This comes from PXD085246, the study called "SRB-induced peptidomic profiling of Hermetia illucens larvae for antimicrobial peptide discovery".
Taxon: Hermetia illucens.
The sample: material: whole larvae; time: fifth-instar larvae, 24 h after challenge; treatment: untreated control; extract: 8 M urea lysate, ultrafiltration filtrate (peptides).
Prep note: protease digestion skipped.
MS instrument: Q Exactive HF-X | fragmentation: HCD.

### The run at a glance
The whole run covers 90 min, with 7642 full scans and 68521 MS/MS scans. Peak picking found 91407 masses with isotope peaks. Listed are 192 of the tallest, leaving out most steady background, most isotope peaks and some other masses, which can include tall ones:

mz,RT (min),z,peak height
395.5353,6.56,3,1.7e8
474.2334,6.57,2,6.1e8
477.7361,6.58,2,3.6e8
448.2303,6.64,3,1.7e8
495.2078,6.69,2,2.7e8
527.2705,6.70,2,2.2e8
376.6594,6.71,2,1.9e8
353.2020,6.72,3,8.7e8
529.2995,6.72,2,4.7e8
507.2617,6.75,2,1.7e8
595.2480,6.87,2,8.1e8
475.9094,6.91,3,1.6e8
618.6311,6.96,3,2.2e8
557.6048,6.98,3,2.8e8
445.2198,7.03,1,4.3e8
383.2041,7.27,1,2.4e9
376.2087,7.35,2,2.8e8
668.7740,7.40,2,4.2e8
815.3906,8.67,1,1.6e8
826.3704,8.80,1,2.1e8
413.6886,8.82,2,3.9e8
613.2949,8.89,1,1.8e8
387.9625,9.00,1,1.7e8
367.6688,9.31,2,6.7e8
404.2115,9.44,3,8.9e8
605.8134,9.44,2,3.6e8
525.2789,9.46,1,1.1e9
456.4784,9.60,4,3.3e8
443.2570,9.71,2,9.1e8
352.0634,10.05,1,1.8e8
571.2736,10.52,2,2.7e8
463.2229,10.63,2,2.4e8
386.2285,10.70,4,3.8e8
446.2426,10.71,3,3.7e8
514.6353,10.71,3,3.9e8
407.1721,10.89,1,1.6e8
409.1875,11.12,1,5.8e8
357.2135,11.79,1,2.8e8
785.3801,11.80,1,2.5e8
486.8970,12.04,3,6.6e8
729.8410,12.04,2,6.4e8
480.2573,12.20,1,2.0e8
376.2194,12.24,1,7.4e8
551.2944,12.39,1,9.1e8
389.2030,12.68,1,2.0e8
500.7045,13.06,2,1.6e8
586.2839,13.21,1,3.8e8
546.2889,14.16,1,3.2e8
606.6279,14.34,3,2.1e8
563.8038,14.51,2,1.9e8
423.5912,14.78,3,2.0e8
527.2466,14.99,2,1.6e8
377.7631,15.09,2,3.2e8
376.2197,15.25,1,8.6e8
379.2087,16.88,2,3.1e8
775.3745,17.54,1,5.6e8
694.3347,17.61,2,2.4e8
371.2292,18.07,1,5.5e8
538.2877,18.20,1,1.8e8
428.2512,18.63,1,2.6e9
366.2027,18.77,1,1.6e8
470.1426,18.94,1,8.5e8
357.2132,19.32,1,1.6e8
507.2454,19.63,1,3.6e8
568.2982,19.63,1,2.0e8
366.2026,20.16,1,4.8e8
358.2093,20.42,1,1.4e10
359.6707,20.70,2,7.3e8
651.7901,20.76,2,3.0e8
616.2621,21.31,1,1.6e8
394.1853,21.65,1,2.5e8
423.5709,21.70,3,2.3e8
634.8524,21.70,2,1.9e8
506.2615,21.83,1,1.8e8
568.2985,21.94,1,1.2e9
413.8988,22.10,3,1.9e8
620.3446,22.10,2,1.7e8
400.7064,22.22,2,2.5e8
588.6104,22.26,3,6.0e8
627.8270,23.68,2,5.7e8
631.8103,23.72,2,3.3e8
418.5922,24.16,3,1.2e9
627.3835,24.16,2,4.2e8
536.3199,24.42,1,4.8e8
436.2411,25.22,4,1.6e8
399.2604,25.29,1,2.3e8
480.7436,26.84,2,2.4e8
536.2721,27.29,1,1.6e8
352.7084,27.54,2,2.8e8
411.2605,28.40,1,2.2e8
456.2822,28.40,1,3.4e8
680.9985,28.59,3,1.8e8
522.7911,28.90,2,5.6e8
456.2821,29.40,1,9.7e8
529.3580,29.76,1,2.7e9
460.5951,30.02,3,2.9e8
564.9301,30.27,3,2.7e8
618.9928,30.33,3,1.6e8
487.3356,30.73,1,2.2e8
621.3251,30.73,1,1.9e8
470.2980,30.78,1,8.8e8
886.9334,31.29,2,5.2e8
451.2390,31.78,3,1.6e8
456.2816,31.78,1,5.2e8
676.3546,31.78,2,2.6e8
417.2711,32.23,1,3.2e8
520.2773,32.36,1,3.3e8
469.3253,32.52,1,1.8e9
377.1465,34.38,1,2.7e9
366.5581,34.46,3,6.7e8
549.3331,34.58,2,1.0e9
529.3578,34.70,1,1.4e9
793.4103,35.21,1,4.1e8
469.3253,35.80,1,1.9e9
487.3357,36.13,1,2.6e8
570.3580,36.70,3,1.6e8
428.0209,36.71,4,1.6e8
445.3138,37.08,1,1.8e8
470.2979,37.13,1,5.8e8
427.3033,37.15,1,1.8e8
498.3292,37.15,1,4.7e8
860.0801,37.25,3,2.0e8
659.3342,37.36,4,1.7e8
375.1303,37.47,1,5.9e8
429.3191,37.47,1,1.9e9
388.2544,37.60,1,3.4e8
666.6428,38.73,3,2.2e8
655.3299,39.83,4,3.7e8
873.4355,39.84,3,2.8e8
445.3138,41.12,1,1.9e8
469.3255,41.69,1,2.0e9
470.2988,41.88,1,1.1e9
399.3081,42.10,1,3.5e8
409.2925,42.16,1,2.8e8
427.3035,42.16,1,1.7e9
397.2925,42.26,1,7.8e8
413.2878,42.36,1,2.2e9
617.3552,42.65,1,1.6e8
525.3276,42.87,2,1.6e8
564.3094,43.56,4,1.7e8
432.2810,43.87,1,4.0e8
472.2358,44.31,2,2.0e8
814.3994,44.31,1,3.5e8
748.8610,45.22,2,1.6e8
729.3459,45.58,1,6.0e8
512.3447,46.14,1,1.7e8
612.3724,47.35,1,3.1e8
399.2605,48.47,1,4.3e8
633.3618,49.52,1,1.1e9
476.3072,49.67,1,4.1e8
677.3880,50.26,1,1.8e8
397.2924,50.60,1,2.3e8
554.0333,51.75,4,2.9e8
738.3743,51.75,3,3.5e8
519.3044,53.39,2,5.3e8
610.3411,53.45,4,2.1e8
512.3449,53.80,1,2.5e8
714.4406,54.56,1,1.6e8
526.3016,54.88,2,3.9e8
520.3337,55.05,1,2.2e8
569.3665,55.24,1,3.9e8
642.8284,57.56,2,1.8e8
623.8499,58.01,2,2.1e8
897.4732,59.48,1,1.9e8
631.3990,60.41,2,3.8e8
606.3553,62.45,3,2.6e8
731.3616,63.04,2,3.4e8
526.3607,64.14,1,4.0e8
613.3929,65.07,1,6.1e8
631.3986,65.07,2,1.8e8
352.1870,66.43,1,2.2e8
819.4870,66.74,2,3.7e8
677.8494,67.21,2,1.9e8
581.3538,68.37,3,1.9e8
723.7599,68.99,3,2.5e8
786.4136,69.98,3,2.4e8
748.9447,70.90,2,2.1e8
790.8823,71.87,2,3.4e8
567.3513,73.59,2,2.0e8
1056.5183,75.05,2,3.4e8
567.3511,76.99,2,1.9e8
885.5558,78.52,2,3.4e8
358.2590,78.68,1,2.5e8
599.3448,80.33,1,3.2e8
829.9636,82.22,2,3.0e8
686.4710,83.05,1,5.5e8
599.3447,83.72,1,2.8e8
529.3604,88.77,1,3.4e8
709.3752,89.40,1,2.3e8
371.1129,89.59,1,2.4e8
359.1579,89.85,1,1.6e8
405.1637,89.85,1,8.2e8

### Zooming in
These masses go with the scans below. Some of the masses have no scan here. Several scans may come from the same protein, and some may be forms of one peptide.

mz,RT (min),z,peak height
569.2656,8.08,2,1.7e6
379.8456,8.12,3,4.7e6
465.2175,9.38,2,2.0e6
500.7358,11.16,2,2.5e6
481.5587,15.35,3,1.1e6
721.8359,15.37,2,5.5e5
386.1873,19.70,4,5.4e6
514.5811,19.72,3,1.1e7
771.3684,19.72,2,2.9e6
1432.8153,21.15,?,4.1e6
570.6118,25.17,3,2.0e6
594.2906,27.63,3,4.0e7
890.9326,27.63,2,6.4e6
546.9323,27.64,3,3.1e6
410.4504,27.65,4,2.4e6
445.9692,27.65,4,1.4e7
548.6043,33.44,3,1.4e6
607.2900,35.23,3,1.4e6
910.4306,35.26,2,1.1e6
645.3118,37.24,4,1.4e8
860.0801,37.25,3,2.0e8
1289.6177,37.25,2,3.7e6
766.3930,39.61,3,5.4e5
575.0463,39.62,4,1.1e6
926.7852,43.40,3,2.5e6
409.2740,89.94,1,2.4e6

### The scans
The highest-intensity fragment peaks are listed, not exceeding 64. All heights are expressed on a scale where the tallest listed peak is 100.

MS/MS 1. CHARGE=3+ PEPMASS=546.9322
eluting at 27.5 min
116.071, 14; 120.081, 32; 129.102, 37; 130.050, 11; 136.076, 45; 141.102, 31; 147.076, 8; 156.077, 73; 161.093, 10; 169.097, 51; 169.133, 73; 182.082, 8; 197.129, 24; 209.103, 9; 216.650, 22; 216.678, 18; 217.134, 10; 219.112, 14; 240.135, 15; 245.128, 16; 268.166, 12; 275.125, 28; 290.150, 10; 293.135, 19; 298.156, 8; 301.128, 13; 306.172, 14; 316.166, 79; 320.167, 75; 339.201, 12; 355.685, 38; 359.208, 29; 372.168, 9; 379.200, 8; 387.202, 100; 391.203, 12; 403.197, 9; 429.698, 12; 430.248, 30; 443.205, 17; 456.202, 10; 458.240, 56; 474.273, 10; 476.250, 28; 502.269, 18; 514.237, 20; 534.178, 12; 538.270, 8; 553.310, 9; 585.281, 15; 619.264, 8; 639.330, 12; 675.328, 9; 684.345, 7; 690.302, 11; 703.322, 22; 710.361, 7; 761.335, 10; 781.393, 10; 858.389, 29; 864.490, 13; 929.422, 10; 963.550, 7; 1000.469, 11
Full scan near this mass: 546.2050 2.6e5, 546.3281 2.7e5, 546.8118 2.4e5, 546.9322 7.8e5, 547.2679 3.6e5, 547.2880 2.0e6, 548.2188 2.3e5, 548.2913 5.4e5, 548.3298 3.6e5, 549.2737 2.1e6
Ranked matches:
#1 PVAAYHAAPAAYYHH, 99%
What each peak is: 156.077 is y_1, 293.135 is y_2, 456.202 is y_3, 619.264 is y_4, 690.302 is y_5, 761.335 is y_6, 858.389 is y_7, 429.698 is y_7^2, 929.422 is y_8, 1000.469 is y_9, 197.129 is b_2, 268.166 is b_3, 339.201 is b_4, 502.269 is b_5, 639.330 is b_6, 320.167 is b_6^2, 710.361 is b_7, 355.685 is b_7^2, 781.393 is b_8, 391.203 is b_8^2, 275.125 is y_2-18, 169.133 is a_2, 474.273 is a_5, 240.135 is int. AAP, 372.168 is int. AYH, 403.197 is int. PAAY, 443.205 is int. AAYH, 703.322 is int. PAAYYH, 136.076 is immonium Y

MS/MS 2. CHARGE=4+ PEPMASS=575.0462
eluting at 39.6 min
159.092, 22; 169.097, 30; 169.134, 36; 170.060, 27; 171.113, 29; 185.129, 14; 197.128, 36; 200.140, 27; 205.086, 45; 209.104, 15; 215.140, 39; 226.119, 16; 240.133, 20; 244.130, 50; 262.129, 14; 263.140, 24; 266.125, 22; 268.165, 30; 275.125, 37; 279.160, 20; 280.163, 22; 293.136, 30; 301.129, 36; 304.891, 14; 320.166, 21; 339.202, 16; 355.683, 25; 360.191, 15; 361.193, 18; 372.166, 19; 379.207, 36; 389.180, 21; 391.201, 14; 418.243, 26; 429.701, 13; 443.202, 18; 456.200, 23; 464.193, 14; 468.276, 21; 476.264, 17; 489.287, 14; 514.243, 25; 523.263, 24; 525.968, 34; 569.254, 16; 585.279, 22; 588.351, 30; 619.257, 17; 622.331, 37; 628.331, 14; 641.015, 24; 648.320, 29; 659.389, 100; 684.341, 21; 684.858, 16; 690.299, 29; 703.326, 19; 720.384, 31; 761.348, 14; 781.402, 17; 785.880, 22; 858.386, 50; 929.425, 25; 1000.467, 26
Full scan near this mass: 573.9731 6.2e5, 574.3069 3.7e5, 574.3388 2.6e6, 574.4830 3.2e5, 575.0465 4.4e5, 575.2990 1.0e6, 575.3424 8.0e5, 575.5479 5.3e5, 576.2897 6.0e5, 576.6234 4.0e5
Against scan 1, the neutral mass is about 658.38 Da heavier. Recurring here: scan 1's y_3, y_4, y_5, y_6, y_7, y_7^2, y_8 and y_9. Moved by the same mass, divided by the ion's charge: scan 1's b_8^2 to 720.384 (b_15^2 here).
Ranked matches:
#1 AVAKFAAPVAAYHAAPAAYYHH, 99%
What each peak is: 293.136 is y_2, 456.200 is y_3, 619.257 is y_4, 690.299 is y_5, 761.348 is y_6, 858.386 is y_7, 429.701 is y_7^2, 929.425 is y_8, 1000.467 is y_9, 569.254 is y_10^2, 171.113 is b_2, 588.351 is b_6, 659.389 is b_7, 720.384 is b_15^2, 275.125 is y_2-18, 240.133 is int. AAP, 268.165 is int. APV, 339.202 is int. AAPV, 372.166 is int. AYH, 418.243 is int. AKFA, 443.202 is int. AAYH, 464.193 is int. YYH

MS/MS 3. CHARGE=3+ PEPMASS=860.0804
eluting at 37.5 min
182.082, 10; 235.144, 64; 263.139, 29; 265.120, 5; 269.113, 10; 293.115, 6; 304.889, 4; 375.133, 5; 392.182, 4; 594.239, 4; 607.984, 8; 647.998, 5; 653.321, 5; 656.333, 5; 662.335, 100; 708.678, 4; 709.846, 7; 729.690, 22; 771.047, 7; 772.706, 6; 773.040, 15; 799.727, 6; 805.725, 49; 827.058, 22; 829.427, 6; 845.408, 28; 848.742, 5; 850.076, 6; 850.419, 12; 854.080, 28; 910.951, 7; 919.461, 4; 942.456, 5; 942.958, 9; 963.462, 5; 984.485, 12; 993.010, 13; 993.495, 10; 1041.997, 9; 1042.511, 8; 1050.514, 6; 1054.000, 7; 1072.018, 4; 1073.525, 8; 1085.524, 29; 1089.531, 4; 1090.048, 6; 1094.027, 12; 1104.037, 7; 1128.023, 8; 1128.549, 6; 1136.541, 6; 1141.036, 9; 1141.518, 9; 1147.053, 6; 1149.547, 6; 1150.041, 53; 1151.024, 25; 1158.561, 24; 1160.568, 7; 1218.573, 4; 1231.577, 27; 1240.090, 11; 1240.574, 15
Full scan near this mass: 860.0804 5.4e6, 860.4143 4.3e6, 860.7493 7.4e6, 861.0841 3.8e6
Ranked matches:
#1 VYESDFYTTRRSYTRPTVSSY, 99%
What each peak is: 182.082 is y_1, 269.113 is y_2, 653.321 is y_6, 1073.525 is y_9, 1160.568 is y_10, 919.461 is y_15^2, 993.010 is y_16^2, 1050.514 is y_17^2, 1094.027 is y_18^2, 729.690 is y_18^3, 1158.561 is y_19^2, 772.706 is y_19^3, 1240.090 is y_20^2, 827.058 is y_20^3, 263.139 is b_2, 392.182 is b_3, 594.239 is b_5, 709.846 is b_11^2, 963.462 is b_15^2, 829.427 is y_14-17^2, 910.951 is y_15-17^2, 984.485 is y_16-17^2, 1041.997 is y_17-17^2, 1085.524 is y_18-17^2, 1149.547 is y_19-18^2, 1150.041 is y_19-17^2, 1231.577 is y_20-17^2, 1054.000 is b_17-17^2, 1147.053 is b_19-17^2, 235.144 is a_2, 854.080 is prec-18^3, 265.120 is int. YT, 293.115 is int. YE, 773.040 is y_19^3+i

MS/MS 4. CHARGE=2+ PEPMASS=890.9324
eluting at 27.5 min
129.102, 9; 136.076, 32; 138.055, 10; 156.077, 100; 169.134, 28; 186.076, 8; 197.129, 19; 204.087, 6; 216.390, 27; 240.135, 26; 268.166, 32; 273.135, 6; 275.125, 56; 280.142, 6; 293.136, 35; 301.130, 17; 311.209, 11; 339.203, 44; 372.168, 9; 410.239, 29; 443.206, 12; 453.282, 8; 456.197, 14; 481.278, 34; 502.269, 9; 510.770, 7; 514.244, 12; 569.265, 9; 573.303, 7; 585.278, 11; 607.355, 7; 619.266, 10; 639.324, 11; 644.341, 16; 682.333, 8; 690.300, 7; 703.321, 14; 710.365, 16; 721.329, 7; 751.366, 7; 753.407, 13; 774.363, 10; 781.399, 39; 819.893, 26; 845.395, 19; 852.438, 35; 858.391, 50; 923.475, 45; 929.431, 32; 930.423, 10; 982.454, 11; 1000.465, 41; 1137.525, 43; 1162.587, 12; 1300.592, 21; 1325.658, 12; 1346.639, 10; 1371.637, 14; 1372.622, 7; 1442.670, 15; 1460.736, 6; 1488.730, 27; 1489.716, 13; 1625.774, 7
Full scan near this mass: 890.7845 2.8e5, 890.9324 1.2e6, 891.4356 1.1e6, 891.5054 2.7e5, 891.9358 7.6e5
Compared with scan 1, the neutral mass is about 142.08 Da heavier. Recurring here: scan 1's y_1, y_2, y_3, y_4, y_5, y_7, y_8 and y_9. Shifted by that mass: scan 1's b_2 to 339.203 (b_4 here), b_3 to 410.239 (b_5 here), b_4 to 481.278 (b_6 here), b_5 to 644.341 (b_7 here), b_6 to 781.399 (b_8 here).
Ranked matches:
#1 AAPVAAYHAAPAAYYHH, 99%
What each peak is: 156.077 is y_1, 293.136 is y_2, 456.197 is y_3, 619.266 is y_4, 690.300 is y_5, 858.391 is y_7, 929.431 is y_8, 1000.465 is y_9, 1137.525 is y_10, 569.265 is y_10^2, 1300.592 is y_11, 1371.637 is y_12, 1442.670 is y_13, 819.893 is y_15^2, 240.135 is b_3, 339.203 is b_4, 410.239 is b_5, 481.278 is b_6, 644.341 is b_7, 781.399 is b_8, 852.438 is b_9, 923.475 is b_10, 510.770 is b_11^2, 1325.658 is b_14, 1488.730 is b_15, 1625.774 is b_16, 275.125 is y_2-18, 311.209 is a_4, 453.282 is a_6, 753.407 is a_8, 1460.736 is a_15, 169.134 is int. PV-28, 197.129 is int. PV, 268.166 is int. APV, 273.135 is int. YH-28, 280.142 is int. HAA, 301.130 is int. YH, 372.168 is int. AYH, 443.206 is int. AAYH, 502.269 is int. PVAAY, 639.324 is int. PVAAYH, 703.321 is int. PAAYYH, 136.076 is immonium Y

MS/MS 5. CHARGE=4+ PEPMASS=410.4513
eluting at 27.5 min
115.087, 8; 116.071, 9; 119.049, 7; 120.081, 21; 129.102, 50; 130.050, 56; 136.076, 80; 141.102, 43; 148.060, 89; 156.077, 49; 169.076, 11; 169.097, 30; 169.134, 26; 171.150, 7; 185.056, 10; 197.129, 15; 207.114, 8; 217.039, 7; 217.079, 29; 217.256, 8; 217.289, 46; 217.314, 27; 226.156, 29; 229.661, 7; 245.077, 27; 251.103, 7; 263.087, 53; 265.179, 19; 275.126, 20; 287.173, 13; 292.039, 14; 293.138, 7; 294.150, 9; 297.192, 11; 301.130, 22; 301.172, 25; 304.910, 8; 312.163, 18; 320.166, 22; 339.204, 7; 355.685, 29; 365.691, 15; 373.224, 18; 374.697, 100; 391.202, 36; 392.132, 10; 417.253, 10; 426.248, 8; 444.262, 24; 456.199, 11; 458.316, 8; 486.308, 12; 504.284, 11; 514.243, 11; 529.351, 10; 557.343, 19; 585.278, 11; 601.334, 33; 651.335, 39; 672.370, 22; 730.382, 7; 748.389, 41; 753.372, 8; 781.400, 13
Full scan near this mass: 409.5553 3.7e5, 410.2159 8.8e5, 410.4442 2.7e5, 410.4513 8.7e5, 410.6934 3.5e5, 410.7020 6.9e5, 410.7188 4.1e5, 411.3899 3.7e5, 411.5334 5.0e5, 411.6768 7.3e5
The same neutral mass as scan 1, in a different charge state and at about the same time. Shared peaks include scan 1's b_4, b_6^2, b_7^2, b_8, b_8^2, y_1, y_2 and y_3.
Ranked matches:
#1 PVAAYHAAPAAYYHH, 99%
What each peak is: 156.077 is y_1, 293.138 is y_2, 456.199 is y_3, 197.129 is b_2, 339.204 is b_4, 320.166 is b_6^2, 355.685 is b_7^2, 781.400 is b_8, 391.202 is b_8^2, 275.126 is y_2-18, 169.134 is a_2, 136.076 is immonium Y

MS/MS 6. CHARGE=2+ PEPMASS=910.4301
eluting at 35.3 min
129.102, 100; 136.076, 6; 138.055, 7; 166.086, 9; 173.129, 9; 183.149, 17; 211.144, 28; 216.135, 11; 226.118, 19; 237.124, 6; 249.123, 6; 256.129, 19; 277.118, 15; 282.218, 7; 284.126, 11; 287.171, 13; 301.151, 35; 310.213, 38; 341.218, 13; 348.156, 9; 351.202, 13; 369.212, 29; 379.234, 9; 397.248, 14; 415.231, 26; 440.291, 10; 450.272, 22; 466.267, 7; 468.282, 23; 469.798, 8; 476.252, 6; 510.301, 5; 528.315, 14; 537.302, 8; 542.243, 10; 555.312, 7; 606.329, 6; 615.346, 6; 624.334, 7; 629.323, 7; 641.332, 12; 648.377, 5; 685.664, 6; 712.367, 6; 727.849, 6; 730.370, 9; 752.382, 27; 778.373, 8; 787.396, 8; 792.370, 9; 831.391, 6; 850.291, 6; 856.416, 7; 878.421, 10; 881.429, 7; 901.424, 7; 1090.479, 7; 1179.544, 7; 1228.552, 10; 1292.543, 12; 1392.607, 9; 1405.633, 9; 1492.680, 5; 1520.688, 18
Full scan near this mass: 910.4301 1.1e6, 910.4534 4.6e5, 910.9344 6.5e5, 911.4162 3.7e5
Ranked matches:
#1 ASKQLSDM(ox)SGSAKFEAF, 99%
What each peak is: 166.086 is y_1, 237.124 is y_2, 641.332 is y_5, 712.367 is y_6, 856.416 is y_8, 1090.479 is y_10, 1292.543 is y_12, 1405.633 is y_13, 831.391 is y_15^2, 287.171 is b_3, 415.231 is b_4, 528.315 is b_5, 615.346 is b_6, 730.370 is b_7, 1179.544 is b_12, 727.849 is b_14^2, 792.370 is b_15^2, 348.156 is y_3-18, 1228.552 is y_12-64, 510.301 is b_5-18, 901.424 is prec-18^2, 476.252 is int. AKFE

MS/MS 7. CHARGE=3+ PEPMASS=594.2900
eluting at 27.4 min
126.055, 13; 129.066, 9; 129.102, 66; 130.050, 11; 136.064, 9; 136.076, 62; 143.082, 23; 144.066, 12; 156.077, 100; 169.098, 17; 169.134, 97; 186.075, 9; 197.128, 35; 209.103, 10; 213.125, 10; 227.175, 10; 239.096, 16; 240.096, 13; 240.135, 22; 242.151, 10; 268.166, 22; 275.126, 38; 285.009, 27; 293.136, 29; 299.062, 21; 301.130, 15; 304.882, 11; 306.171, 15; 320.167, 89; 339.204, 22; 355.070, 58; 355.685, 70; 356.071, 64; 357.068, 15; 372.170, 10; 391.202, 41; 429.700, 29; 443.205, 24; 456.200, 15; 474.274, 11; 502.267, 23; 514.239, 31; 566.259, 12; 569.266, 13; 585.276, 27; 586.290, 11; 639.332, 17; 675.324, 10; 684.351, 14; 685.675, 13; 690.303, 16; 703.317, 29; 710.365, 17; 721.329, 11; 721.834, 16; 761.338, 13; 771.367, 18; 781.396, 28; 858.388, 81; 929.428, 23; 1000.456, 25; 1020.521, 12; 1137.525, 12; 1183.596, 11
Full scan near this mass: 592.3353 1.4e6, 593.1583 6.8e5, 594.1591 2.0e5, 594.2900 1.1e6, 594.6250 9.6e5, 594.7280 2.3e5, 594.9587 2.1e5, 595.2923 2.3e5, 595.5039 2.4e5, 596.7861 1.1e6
The same neutral mass as scan 4, at another charge and at about the same time. Shared peaks include that scan's y_2, y_3, y_5, y_7, y_8, y_9, y_10 and y_10^2.
Ranked matches:
#1 AAPVAAYHAAPAAYYHH, 99%
What each peak is: 156.077 is y_1, 293.136 is y_2, 456.200 is y_3, 690.303 is y_5, 761.338 is y_6, 858.388 is y_7, 429.700 is y_7^2, 929.428 is y_8, 1000.456 is y_9, 1137.525 is y_10, 569.266 is y_10^2, 721.834 is y_13^2, 771.367 is y_14^2, 143.082 is b_2, 240.135 is b_3, 339.204 is b_4, 781.396 is b_8, 391.202 is b_8^2, 1020.521 is b_11, 275.126 is y_2-18, 242.151 is int. VAA, 268.166 is int. APV, 372.170 is int. AYH, 443.205 is int. AAYH, 502.267 is int. PVAAY, 566.259 is int. PAAYY, 703.317 is int. PAAYYH, 136.076 is immonium Y

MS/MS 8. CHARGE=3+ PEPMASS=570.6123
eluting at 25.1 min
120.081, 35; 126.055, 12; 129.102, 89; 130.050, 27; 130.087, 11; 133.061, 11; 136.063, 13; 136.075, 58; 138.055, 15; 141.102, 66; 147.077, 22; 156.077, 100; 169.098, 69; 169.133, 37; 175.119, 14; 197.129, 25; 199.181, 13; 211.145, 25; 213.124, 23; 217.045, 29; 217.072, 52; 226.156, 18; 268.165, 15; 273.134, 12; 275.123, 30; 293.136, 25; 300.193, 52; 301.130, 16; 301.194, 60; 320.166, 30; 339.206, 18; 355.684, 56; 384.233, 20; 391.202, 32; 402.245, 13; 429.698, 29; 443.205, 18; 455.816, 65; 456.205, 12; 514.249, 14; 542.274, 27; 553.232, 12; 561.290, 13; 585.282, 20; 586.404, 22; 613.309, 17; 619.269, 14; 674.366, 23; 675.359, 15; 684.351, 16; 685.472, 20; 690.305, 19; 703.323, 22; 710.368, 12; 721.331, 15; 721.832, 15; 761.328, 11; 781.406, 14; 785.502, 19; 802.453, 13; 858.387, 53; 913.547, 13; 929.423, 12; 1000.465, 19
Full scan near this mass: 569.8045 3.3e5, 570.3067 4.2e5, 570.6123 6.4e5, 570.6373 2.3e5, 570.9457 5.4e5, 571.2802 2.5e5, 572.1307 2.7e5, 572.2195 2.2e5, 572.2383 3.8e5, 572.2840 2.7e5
Relative to scan 7, the neutral mass is about 71.03 Da lighter. Shared peaks include scan 7's y_3, y_5, y_6, y_7, y_7^2, y_8, y_9 and y_13^2. Moved by the same mass, divided by the ion's charge: that scan's b_3 to 169.098 (b_2 here), b_4 to 268.165 (b_3 here), b_8 to 710.368 (b_7 here), b_8^2 to 355.684 (b_7^2 here).
Ranked matches:
#1 APVAAYHAAPAAYYHH, 99%
What each peak is: 156.077 is y_1, 293.136 is y_2, 456.205 is y_3, 619.269 is y_4, 690.305 is y_5, 761.328 is y_6, 858.387 is y_7, 429.698 is y_7^2, 929.423 is y_8, 1000.465 is y_9, 721.832 is y_13^2, 169.098 is b_2, 268.165 is b_3, 339.206 is b_4, 710.368 is b_7, 355.684 is b_7^2, 781.406 is b_8, 391.202 is b_8^2, 275.123 is y_2-18, 141.102 is a_2, 443.205 is int. AAYH, 703.323 is int. PAAYYH, 136.075 is immonium Y

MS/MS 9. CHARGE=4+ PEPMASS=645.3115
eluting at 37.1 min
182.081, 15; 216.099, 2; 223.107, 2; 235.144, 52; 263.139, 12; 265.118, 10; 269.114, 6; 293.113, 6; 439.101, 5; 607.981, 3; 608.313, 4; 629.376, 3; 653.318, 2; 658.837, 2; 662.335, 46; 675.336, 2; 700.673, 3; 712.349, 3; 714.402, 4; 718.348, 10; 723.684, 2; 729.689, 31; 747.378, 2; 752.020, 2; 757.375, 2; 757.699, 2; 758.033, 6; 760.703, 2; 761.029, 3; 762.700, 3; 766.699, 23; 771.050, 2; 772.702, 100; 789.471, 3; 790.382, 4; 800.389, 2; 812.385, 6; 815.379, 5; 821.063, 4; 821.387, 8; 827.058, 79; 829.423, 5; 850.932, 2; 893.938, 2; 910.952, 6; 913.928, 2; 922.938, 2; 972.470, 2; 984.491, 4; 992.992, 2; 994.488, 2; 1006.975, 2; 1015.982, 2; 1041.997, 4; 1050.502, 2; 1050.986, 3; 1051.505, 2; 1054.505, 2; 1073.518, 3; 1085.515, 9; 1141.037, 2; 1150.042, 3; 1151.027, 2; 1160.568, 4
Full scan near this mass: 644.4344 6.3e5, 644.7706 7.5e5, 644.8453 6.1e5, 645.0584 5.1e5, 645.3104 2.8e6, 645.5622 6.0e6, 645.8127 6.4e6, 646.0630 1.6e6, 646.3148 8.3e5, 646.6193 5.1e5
Same neutral mass as scan 3, in a different charge state and at about the same time. The peaks in common include that scan's y_6, y_9, y_10, y_16^2, y_17^2, y_18^3, y_19^3 and y_20^3.
Ranked matches:
#1 VYESDFYTTRRSYTRPTVSSY, 99%
What each peak is: 182.081 is y_1, 269.114 is y_2, 653.318 is y_6, 1073.518 is y_9, 1160.568 is y_10, 658.837 is y_11^2, 992.992 is y_16^2, 662.335 is y_16^3, 1050.502 is y_17^2, 700.673 is y_17^3, 729.689 is y_18^3, 772.702 is y_19^3, 827.058 is y_20^3, 263.139 is b_2, 829.423 is y_14-17^2, 910.952 is y_15-17^2, 984.491 is y_16-17^2, 1041.997 is y_17-17^2, 1085.515 is y_18-17^2, 1150.042 is y_19-17^2, 235.144 is a_2, 265.118 is int. YT, 293.113 is int. YE

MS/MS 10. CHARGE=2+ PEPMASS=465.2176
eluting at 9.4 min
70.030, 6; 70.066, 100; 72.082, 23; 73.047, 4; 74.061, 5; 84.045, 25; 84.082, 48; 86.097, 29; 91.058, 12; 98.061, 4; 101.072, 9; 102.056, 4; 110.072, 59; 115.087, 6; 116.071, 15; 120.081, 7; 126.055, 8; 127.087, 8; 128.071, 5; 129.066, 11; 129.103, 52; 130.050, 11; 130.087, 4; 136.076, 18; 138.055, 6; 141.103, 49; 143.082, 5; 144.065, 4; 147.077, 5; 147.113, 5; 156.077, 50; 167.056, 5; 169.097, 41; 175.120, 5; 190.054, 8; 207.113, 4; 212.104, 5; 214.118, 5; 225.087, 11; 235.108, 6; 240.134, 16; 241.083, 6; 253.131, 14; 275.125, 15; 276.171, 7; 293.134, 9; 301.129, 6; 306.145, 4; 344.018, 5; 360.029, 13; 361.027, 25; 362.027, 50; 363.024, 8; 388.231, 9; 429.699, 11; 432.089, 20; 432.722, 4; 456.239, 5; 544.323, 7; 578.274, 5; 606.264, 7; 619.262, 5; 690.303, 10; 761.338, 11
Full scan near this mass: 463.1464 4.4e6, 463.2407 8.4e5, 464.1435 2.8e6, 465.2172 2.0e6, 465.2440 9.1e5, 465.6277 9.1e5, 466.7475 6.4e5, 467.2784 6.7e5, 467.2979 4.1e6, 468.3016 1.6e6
Compared with scan 1, this peptide measures about 709.35 Da lighter. Recurring here: scan 1's y_1, y_2, y_4, y_5, y_6 and y_7^2.
Ranked matches:
#1 APAAYYHH, 95%
What each peak is: 156.077 is y_1, 293.134 is y_2, 619.262 is y_4, 690.303 is y_5, 761.338 is y_6, 429.699 is y_7^2, 169.097 is b_2, 240.134 is b_3, 275.125 is y_2-18, 141.103 is a_2, 306.145 is int. AAY, 70.066 is immonium P, 110.072 is immonium H, 136.076 is immonium Y

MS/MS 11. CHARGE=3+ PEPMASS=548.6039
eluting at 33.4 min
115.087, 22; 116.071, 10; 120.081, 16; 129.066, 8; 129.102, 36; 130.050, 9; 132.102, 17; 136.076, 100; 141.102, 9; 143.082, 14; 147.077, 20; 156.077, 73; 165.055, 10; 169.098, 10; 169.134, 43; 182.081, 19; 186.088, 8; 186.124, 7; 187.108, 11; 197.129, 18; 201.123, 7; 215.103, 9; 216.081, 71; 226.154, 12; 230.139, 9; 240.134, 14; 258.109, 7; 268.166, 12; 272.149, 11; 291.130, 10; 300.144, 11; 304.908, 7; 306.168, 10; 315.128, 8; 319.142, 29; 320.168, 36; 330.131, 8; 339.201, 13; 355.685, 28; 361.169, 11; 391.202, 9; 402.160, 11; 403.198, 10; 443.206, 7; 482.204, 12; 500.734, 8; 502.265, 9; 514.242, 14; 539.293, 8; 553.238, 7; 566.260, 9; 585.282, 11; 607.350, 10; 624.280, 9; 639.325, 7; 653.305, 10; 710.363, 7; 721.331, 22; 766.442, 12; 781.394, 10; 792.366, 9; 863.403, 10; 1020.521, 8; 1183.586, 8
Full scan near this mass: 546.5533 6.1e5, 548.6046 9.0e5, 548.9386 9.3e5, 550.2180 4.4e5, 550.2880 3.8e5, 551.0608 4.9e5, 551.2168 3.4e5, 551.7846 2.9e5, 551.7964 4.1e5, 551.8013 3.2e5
Compared with scan 7, the neutral mass is about 137.06 Da lighter. Shared peaks include scan 7's b_2, b_3, b_4, b_8, b_8^2, b_11 and y_1. Shifted by that mass, divided by the ion's charge: that scan's y_3 to 319.142 (y_2 here), y_5 to 553.238 (y_4 here), y_6 to 624.280 (y_5 here), y_7 to 721.331 (y_6 here), y_7^2 to 361.169 (y_6^2 here).
Ranked matches:
#1 AAPVAAYHAAPAAYYH, 99%
What each peak is: 156.077 is y_1, 319.142 is y_2, 482.204 is y_3, 553.238 is y_4, 624.280 is y_5, 721.331 is y_6, 361.169 is y_6^2, 792.366 is y_7, 863.403 is y_8, 500.734 is y_9^2, 653.305 is y_12^2, 143.082 is b_2, 240.134 is b_3, 339.201 is b_4, 781.394 is b_8, 391.202 is b_8^2, 1020.521 is b_11, 115.087 is a_2, 268.166 is int. APV, 403.198 is int. PAAY, 443.206 is int. AAYH, 502.265 is int. PVAAY, 566.260 is int. PAAYY, 639.325 is int. PVAAYH, 136.076 is immonium Y

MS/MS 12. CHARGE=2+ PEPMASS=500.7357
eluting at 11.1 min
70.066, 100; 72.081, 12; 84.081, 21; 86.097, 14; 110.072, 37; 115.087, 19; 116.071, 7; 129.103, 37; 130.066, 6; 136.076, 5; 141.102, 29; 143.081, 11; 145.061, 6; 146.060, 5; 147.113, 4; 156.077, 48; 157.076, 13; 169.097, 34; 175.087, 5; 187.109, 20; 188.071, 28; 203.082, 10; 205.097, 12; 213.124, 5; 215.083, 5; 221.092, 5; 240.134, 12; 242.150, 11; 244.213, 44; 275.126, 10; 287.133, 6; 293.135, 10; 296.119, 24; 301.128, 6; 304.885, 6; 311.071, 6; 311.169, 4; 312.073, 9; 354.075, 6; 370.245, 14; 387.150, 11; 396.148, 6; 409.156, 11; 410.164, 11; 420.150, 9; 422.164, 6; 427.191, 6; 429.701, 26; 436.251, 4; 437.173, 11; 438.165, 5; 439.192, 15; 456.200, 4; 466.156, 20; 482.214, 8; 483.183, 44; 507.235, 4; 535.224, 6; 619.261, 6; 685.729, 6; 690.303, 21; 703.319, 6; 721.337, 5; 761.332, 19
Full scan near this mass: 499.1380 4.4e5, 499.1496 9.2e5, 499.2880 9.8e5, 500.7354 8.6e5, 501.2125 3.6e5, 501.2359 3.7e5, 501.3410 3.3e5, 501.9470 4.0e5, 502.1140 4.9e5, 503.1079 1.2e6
Against scan 10, this peptide measures about 71.04 Da heavier. Recurring here: that scan's y_1, y_2, y_4, y_5, y_6 and y_7^2. Shifted by that mass: that scan's b_2 to 240.134 (b_3 here), b_3 to 311.169 (b_4 here).
Ranked matches:
#1 AAPAAYYHH, 99%
What each peak is: 156.077 is y_1, 293.135 is y_2, 456.200 is y_3, 619.261 is y_4, 690.303 is y_5, 761.332 is y_6, 429.701 is y_7^2, 143.081 is b_2, 240.134 is b_3, 311.169 is b_4, 275.126 is y_2-18, 115.087 is a_2, 703.319 is int. PAAYYH, 70.066 is immonium P, 110.072 is immonium H, 136.076 is immonium Y

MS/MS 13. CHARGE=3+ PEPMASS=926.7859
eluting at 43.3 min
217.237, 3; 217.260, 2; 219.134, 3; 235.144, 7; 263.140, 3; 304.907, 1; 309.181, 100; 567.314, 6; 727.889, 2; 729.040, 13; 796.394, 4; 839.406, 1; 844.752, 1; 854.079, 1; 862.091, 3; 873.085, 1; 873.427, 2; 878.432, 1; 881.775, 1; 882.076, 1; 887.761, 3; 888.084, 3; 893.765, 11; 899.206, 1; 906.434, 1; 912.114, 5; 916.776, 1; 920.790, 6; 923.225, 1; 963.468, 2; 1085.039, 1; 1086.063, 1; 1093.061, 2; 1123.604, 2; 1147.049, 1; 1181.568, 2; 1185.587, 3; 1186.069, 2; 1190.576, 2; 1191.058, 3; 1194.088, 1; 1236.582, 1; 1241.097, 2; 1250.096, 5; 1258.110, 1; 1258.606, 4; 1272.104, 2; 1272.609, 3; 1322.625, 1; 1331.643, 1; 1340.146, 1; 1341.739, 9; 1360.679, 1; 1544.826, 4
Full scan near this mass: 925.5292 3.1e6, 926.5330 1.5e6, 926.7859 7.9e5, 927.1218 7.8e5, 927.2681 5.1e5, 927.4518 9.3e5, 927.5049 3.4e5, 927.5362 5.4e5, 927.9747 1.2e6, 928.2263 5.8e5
Relative to scan 3, the neutral mass is about 200.12 Da heavier. The peaks in common include scan 3's b_2 and b_15^2. Moved by the same mass, divided by the ion's charge: that scan's y_10 to 1360.679 (y_12 here), y_16^2 to 1093.061 (y_18^2 here), y_18^2 to 1194.088 (y_20^2 here), y_18^3 to 796.394 (y_20^3 here), y_19^2 to 1258.606 (y_21^2 here).
Ranked matches:
#1 VYESDFYTTRRSYTRPTVSSYTV, 90%
What each peak is: 219.134 is y_2, 1360.679 is y_12, 1093.061 is y_18^2, 1194.088 is y_20^2, 796.394 is y_20^3, 1258.606 is y_21^2, 839.406 is y_21^3, 1340.146 is y_22^2, 893.765 is y_22^3, 263.140 is b_2, 963.468 is b_15^2, 1185.587 is y_20-17^2, 1250.096 is y_21-17^2, 1331.643 is y_22-17^2, 1147.049 is b_19-17^2, 1190.576 is b_20-17^2, 1272.104 is b_21-17^2, 1322.625 is b_22-17^2, 235.144 is a_2, 920.790 is prec-18^3, 1272.609 is b_21-17^2+i

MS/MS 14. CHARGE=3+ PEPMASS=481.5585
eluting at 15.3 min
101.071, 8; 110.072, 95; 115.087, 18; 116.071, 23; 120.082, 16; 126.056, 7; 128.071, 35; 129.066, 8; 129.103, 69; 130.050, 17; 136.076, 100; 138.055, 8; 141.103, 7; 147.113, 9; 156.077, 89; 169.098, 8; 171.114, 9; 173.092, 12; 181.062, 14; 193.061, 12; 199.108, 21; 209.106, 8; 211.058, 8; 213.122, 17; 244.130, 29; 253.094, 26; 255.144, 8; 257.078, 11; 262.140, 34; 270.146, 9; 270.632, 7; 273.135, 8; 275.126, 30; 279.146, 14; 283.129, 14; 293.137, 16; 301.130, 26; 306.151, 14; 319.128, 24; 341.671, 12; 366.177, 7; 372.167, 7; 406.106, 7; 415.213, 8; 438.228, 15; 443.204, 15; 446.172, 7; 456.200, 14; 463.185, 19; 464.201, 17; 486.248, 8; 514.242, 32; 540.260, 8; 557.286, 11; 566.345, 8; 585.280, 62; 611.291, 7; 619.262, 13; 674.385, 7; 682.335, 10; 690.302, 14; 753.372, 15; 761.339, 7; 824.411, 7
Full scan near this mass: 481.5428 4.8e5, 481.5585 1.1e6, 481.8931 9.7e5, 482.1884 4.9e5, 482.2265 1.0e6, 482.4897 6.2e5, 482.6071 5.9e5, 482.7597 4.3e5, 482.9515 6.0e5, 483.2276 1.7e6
Compared with scan 1, this peptide measures about 196.12 Da lighter. Shared peaks include scan 1's y_1, y_2, y_3, y_4, y_5 and y_6. Moved by the same mass: that scan's b_5 to 306.151 (b_3 here), b_6 to 443.204 (b_4 here), b_7 to 514.242 (b_5 here), b_8 to 585.280 (b_6 here).
Ranked matches:
#1 AAYHAAPAAYYHH, 99%
What each peak is: 156.077 is y_1, 293.137 is y_2, 456.200 is y_3, 619.262 is y_4, 690.302 is y_5, 761.339 is y_6, 306.151 is b_3, 443.204 is b_4, 514.242 is b_5, 585.280 is b_6, 682.335 is b_7, 341.671 is b_7^2, 753.372 is b_8, 824.411 is b_9, 275.126 is y_2-18, 115.087 is a_2, 415.213 is a_4, 486.248 is a_5, 557.286 is a_6, 141.103 is int. AP-28, 169.098 is int. AP, 209.106 is int. HA, 273.135 is int. YH-28, 301.130 is int. YH, 372.167 is int. AYH, 110.072 is immonium H, 136.076 is immonium Y

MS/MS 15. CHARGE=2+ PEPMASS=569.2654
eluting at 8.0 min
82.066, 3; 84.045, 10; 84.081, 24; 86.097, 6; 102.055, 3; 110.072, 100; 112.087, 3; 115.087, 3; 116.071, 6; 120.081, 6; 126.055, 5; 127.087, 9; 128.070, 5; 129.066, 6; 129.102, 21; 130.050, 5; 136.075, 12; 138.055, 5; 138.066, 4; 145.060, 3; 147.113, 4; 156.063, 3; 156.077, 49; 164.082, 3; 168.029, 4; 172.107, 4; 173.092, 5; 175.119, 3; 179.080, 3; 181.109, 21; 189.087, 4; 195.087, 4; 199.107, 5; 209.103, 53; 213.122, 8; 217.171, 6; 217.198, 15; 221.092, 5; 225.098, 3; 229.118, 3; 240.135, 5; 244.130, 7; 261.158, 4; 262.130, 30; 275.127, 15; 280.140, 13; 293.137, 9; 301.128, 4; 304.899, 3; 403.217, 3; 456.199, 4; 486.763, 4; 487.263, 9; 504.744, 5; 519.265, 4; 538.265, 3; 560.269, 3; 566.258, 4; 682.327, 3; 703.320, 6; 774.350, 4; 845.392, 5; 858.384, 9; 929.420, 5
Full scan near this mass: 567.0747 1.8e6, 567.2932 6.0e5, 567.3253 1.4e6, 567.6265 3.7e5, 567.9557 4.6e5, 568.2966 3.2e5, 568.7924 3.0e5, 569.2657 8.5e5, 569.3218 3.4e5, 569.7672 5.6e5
Relative to scan 12, this peptide measures about 137.06 Da heavier. The peaks in common include that scan's y_1, y_2 and y_3. Moved by the same mass: that scan's b_2 to 280.140 (b_3 here).
Ranked matches:
#1 HAAPAAYYHH, 99%
What each peak is: 156.077 is y_1, 293.137 is y_2, 456.199 is y_3, 858.384 is y_7, 929.420 is y_8, 209.103 is b_2, 280.140 is b_3, 519.265 is b_6, 682.327 is b_7, 845.392 is b_8, 138.066 is y_1-18, 275.127 is y_2-18, 262.130 is b_3-18, 181.109 is a_2, 560.269 is prec-18^2, 240.135 is int. AAP, 301.128 is int. YH, 566.258 is int. PAAYY, 703.320 is int. PAAYYH, 110.072 is immonium H, 136.075 is immonium Y

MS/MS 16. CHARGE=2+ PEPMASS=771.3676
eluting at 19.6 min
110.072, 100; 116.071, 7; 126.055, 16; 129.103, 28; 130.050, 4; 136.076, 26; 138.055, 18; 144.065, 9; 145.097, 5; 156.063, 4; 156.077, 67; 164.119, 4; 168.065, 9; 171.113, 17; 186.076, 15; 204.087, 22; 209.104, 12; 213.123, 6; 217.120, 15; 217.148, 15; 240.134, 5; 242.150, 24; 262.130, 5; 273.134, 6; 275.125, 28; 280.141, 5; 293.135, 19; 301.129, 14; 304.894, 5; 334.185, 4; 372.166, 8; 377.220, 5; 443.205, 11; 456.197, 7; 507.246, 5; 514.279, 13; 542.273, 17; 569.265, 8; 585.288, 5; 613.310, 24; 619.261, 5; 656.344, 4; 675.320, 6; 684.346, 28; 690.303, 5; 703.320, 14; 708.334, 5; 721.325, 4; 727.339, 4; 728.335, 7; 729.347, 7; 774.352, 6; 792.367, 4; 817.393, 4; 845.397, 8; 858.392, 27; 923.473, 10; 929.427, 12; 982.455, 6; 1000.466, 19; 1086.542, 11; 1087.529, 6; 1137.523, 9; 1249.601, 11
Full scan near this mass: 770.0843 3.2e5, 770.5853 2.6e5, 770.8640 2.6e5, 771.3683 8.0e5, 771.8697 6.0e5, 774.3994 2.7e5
Against scan 1, this peptide measures about 97.05 Da lighter. The peaks in common include that scan's y_1, y_2, y_3, y_4, y_5, y_7, y_8 and y_9. Moved by the same mass: that scan's b_3 to 171.113 (b_2 here), b_4 to 242.150 (b_3 here), b_6 to 542.273 (b_5 here), b_7 to 613.310 (b_6 here), b_8 to 684.346 (b_7 here).
Ranked matches:
#1 VAAYHAAPAAYYHH, 99%
What each peak is: 156.077 is y_1, 293.135 is y_2, 456.197 is y_3, 619.261 is y_4, 690.303 is y_5, 858.392 is y_7, 929.427 is y_8, 1000.466 is y_9, 1137.523 is y_10, 569.265 is y_10^2, 171.113 is b_2, 242.150 is b_3, 542.273 is b_5, 613.310 is b_6, 684.346 is b_7, 923.473 is b_10, 1086.542 is b_11, 1249.601 is b_12, 275.125 is y_2-18, 514.279 is a_5, 209.104 is int. HA, 240.134 is int. AAP, 273.134 is int. YH-28, 280.141 is int. HAA, 301.129 is int. YH, 372.166 is int. AYH, 443.205 is int. AAYH, 703.320 is int. PAAYYH, 110.072 is immonium H, 136.076 is immonium Y

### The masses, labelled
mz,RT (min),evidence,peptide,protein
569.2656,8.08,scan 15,HAAPAAYYHH,Cuticle protein (A0A7R8V5Q2)
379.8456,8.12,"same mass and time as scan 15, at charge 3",HAAPAAYYHH,Cuticle protein (A0A7R8V5Q2)
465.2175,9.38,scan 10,APAAYYHH,Cuticle protein (A0A7R8V5Q2)
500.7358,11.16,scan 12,AAPAAYYHH,Cuticle protein (A0A7R8V5Q2)
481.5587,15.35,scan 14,AAYHAAPAAYYHH,Cuticle protein (A0A7R8V5Q2)
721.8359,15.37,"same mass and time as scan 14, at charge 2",AAYHAAPAAYYHH,Cuticle protein (A0A7R8V5Q2)
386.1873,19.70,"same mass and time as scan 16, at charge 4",VAAYHAAPAAYYHH,Cuticle protein (A0A7R8V5Q2)
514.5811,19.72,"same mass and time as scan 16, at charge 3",VAAYHAAPAAYYHH,Cuticle protein (A0A7R8V5Q2)
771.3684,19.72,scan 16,VAAYHAAPAAYYHH,Cuticle protein (A0A7R8V5Q2)
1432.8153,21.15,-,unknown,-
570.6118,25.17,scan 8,APVAAYHAAPAAYYHH,Cuticle protein (A0A7R8V5Q2)
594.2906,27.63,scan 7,AAPVAAYHAAPAAYYHH,Cuticle protein (A0A7R8V5Q2)
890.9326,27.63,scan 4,AAPVAAYHAAPAAYYHH,Cuticle protein (A0A7R8V5Q2)
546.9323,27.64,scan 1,PVAAYHAAPAAYYHH,Cuticle protein (A0A7R8V5Q2)
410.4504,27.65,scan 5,PVAAYHAAPAAYYHH,Cuticle protein (A0A7R8V5Q2)
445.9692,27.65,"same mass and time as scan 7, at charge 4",AAPVAAYHAAPAAYYHH,Cuticle protein (A0A7R8V5Q2)
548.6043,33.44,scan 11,AAPVAAYHAAPAAYYH,Cuticle protein (A0A7R8V5Q2)
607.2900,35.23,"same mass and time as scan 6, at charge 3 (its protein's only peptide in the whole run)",ASKQLSDM(ox)SGSAKFEAF,Transglutaminase-like domain-containing protein (A0A7R8YKZ0) (rests on one peptide)
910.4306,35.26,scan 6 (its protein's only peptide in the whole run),ASKQLSDM(ox)SGSAKFEAF,Transglutaminase-like domain-containing protein (A0A7R8YKZ0) (rests on one peptide)
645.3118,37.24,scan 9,VYESDFYTTRRSYTRPTVSSY,Uncharacterized protein (A0A7R8YYK9)
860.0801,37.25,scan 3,VYESDFYTTRRSYTRPTVSSY,Uncharacterized protein (A0A7R8YYK9)
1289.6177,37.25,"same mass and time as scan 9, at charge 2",VYESDFYTTRRSYTRPTVSSY,Uncharacterized protein (A0A7R8YYK9)
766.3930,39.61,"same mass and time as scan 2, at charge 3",AVAKFAAPVAAYHAAPAAYYHH,Cuticle protein (A0A7R8V5Q2)
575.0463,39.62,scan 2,AVAKFAAPVAAYHAAPAAYYHH,Cuticle protein (A0A7R8V5Q2)
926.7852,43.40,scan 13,VYESDFYTTRRSYTRPTVSSYTV,Uncharacterized protein (A0A7R8YYK9)
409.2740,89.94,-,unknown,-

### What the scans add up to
- Scans 1, 2, 4, 5, 7, 8, 10, 11, 12, 14, 15 and 16: 10 peptides of Cuticle protein (HERILL_LOCUS15276, A0A7R8V5Q2). These scans cover residues 225-246 of its 246 residues.
- Scans 3, 9 and 13: 2 peptides of Uncharacterized protein (HERILL_LOCUS12711, A0A7R8YYK9). These scans cover residues 2-24 of its 754 residues.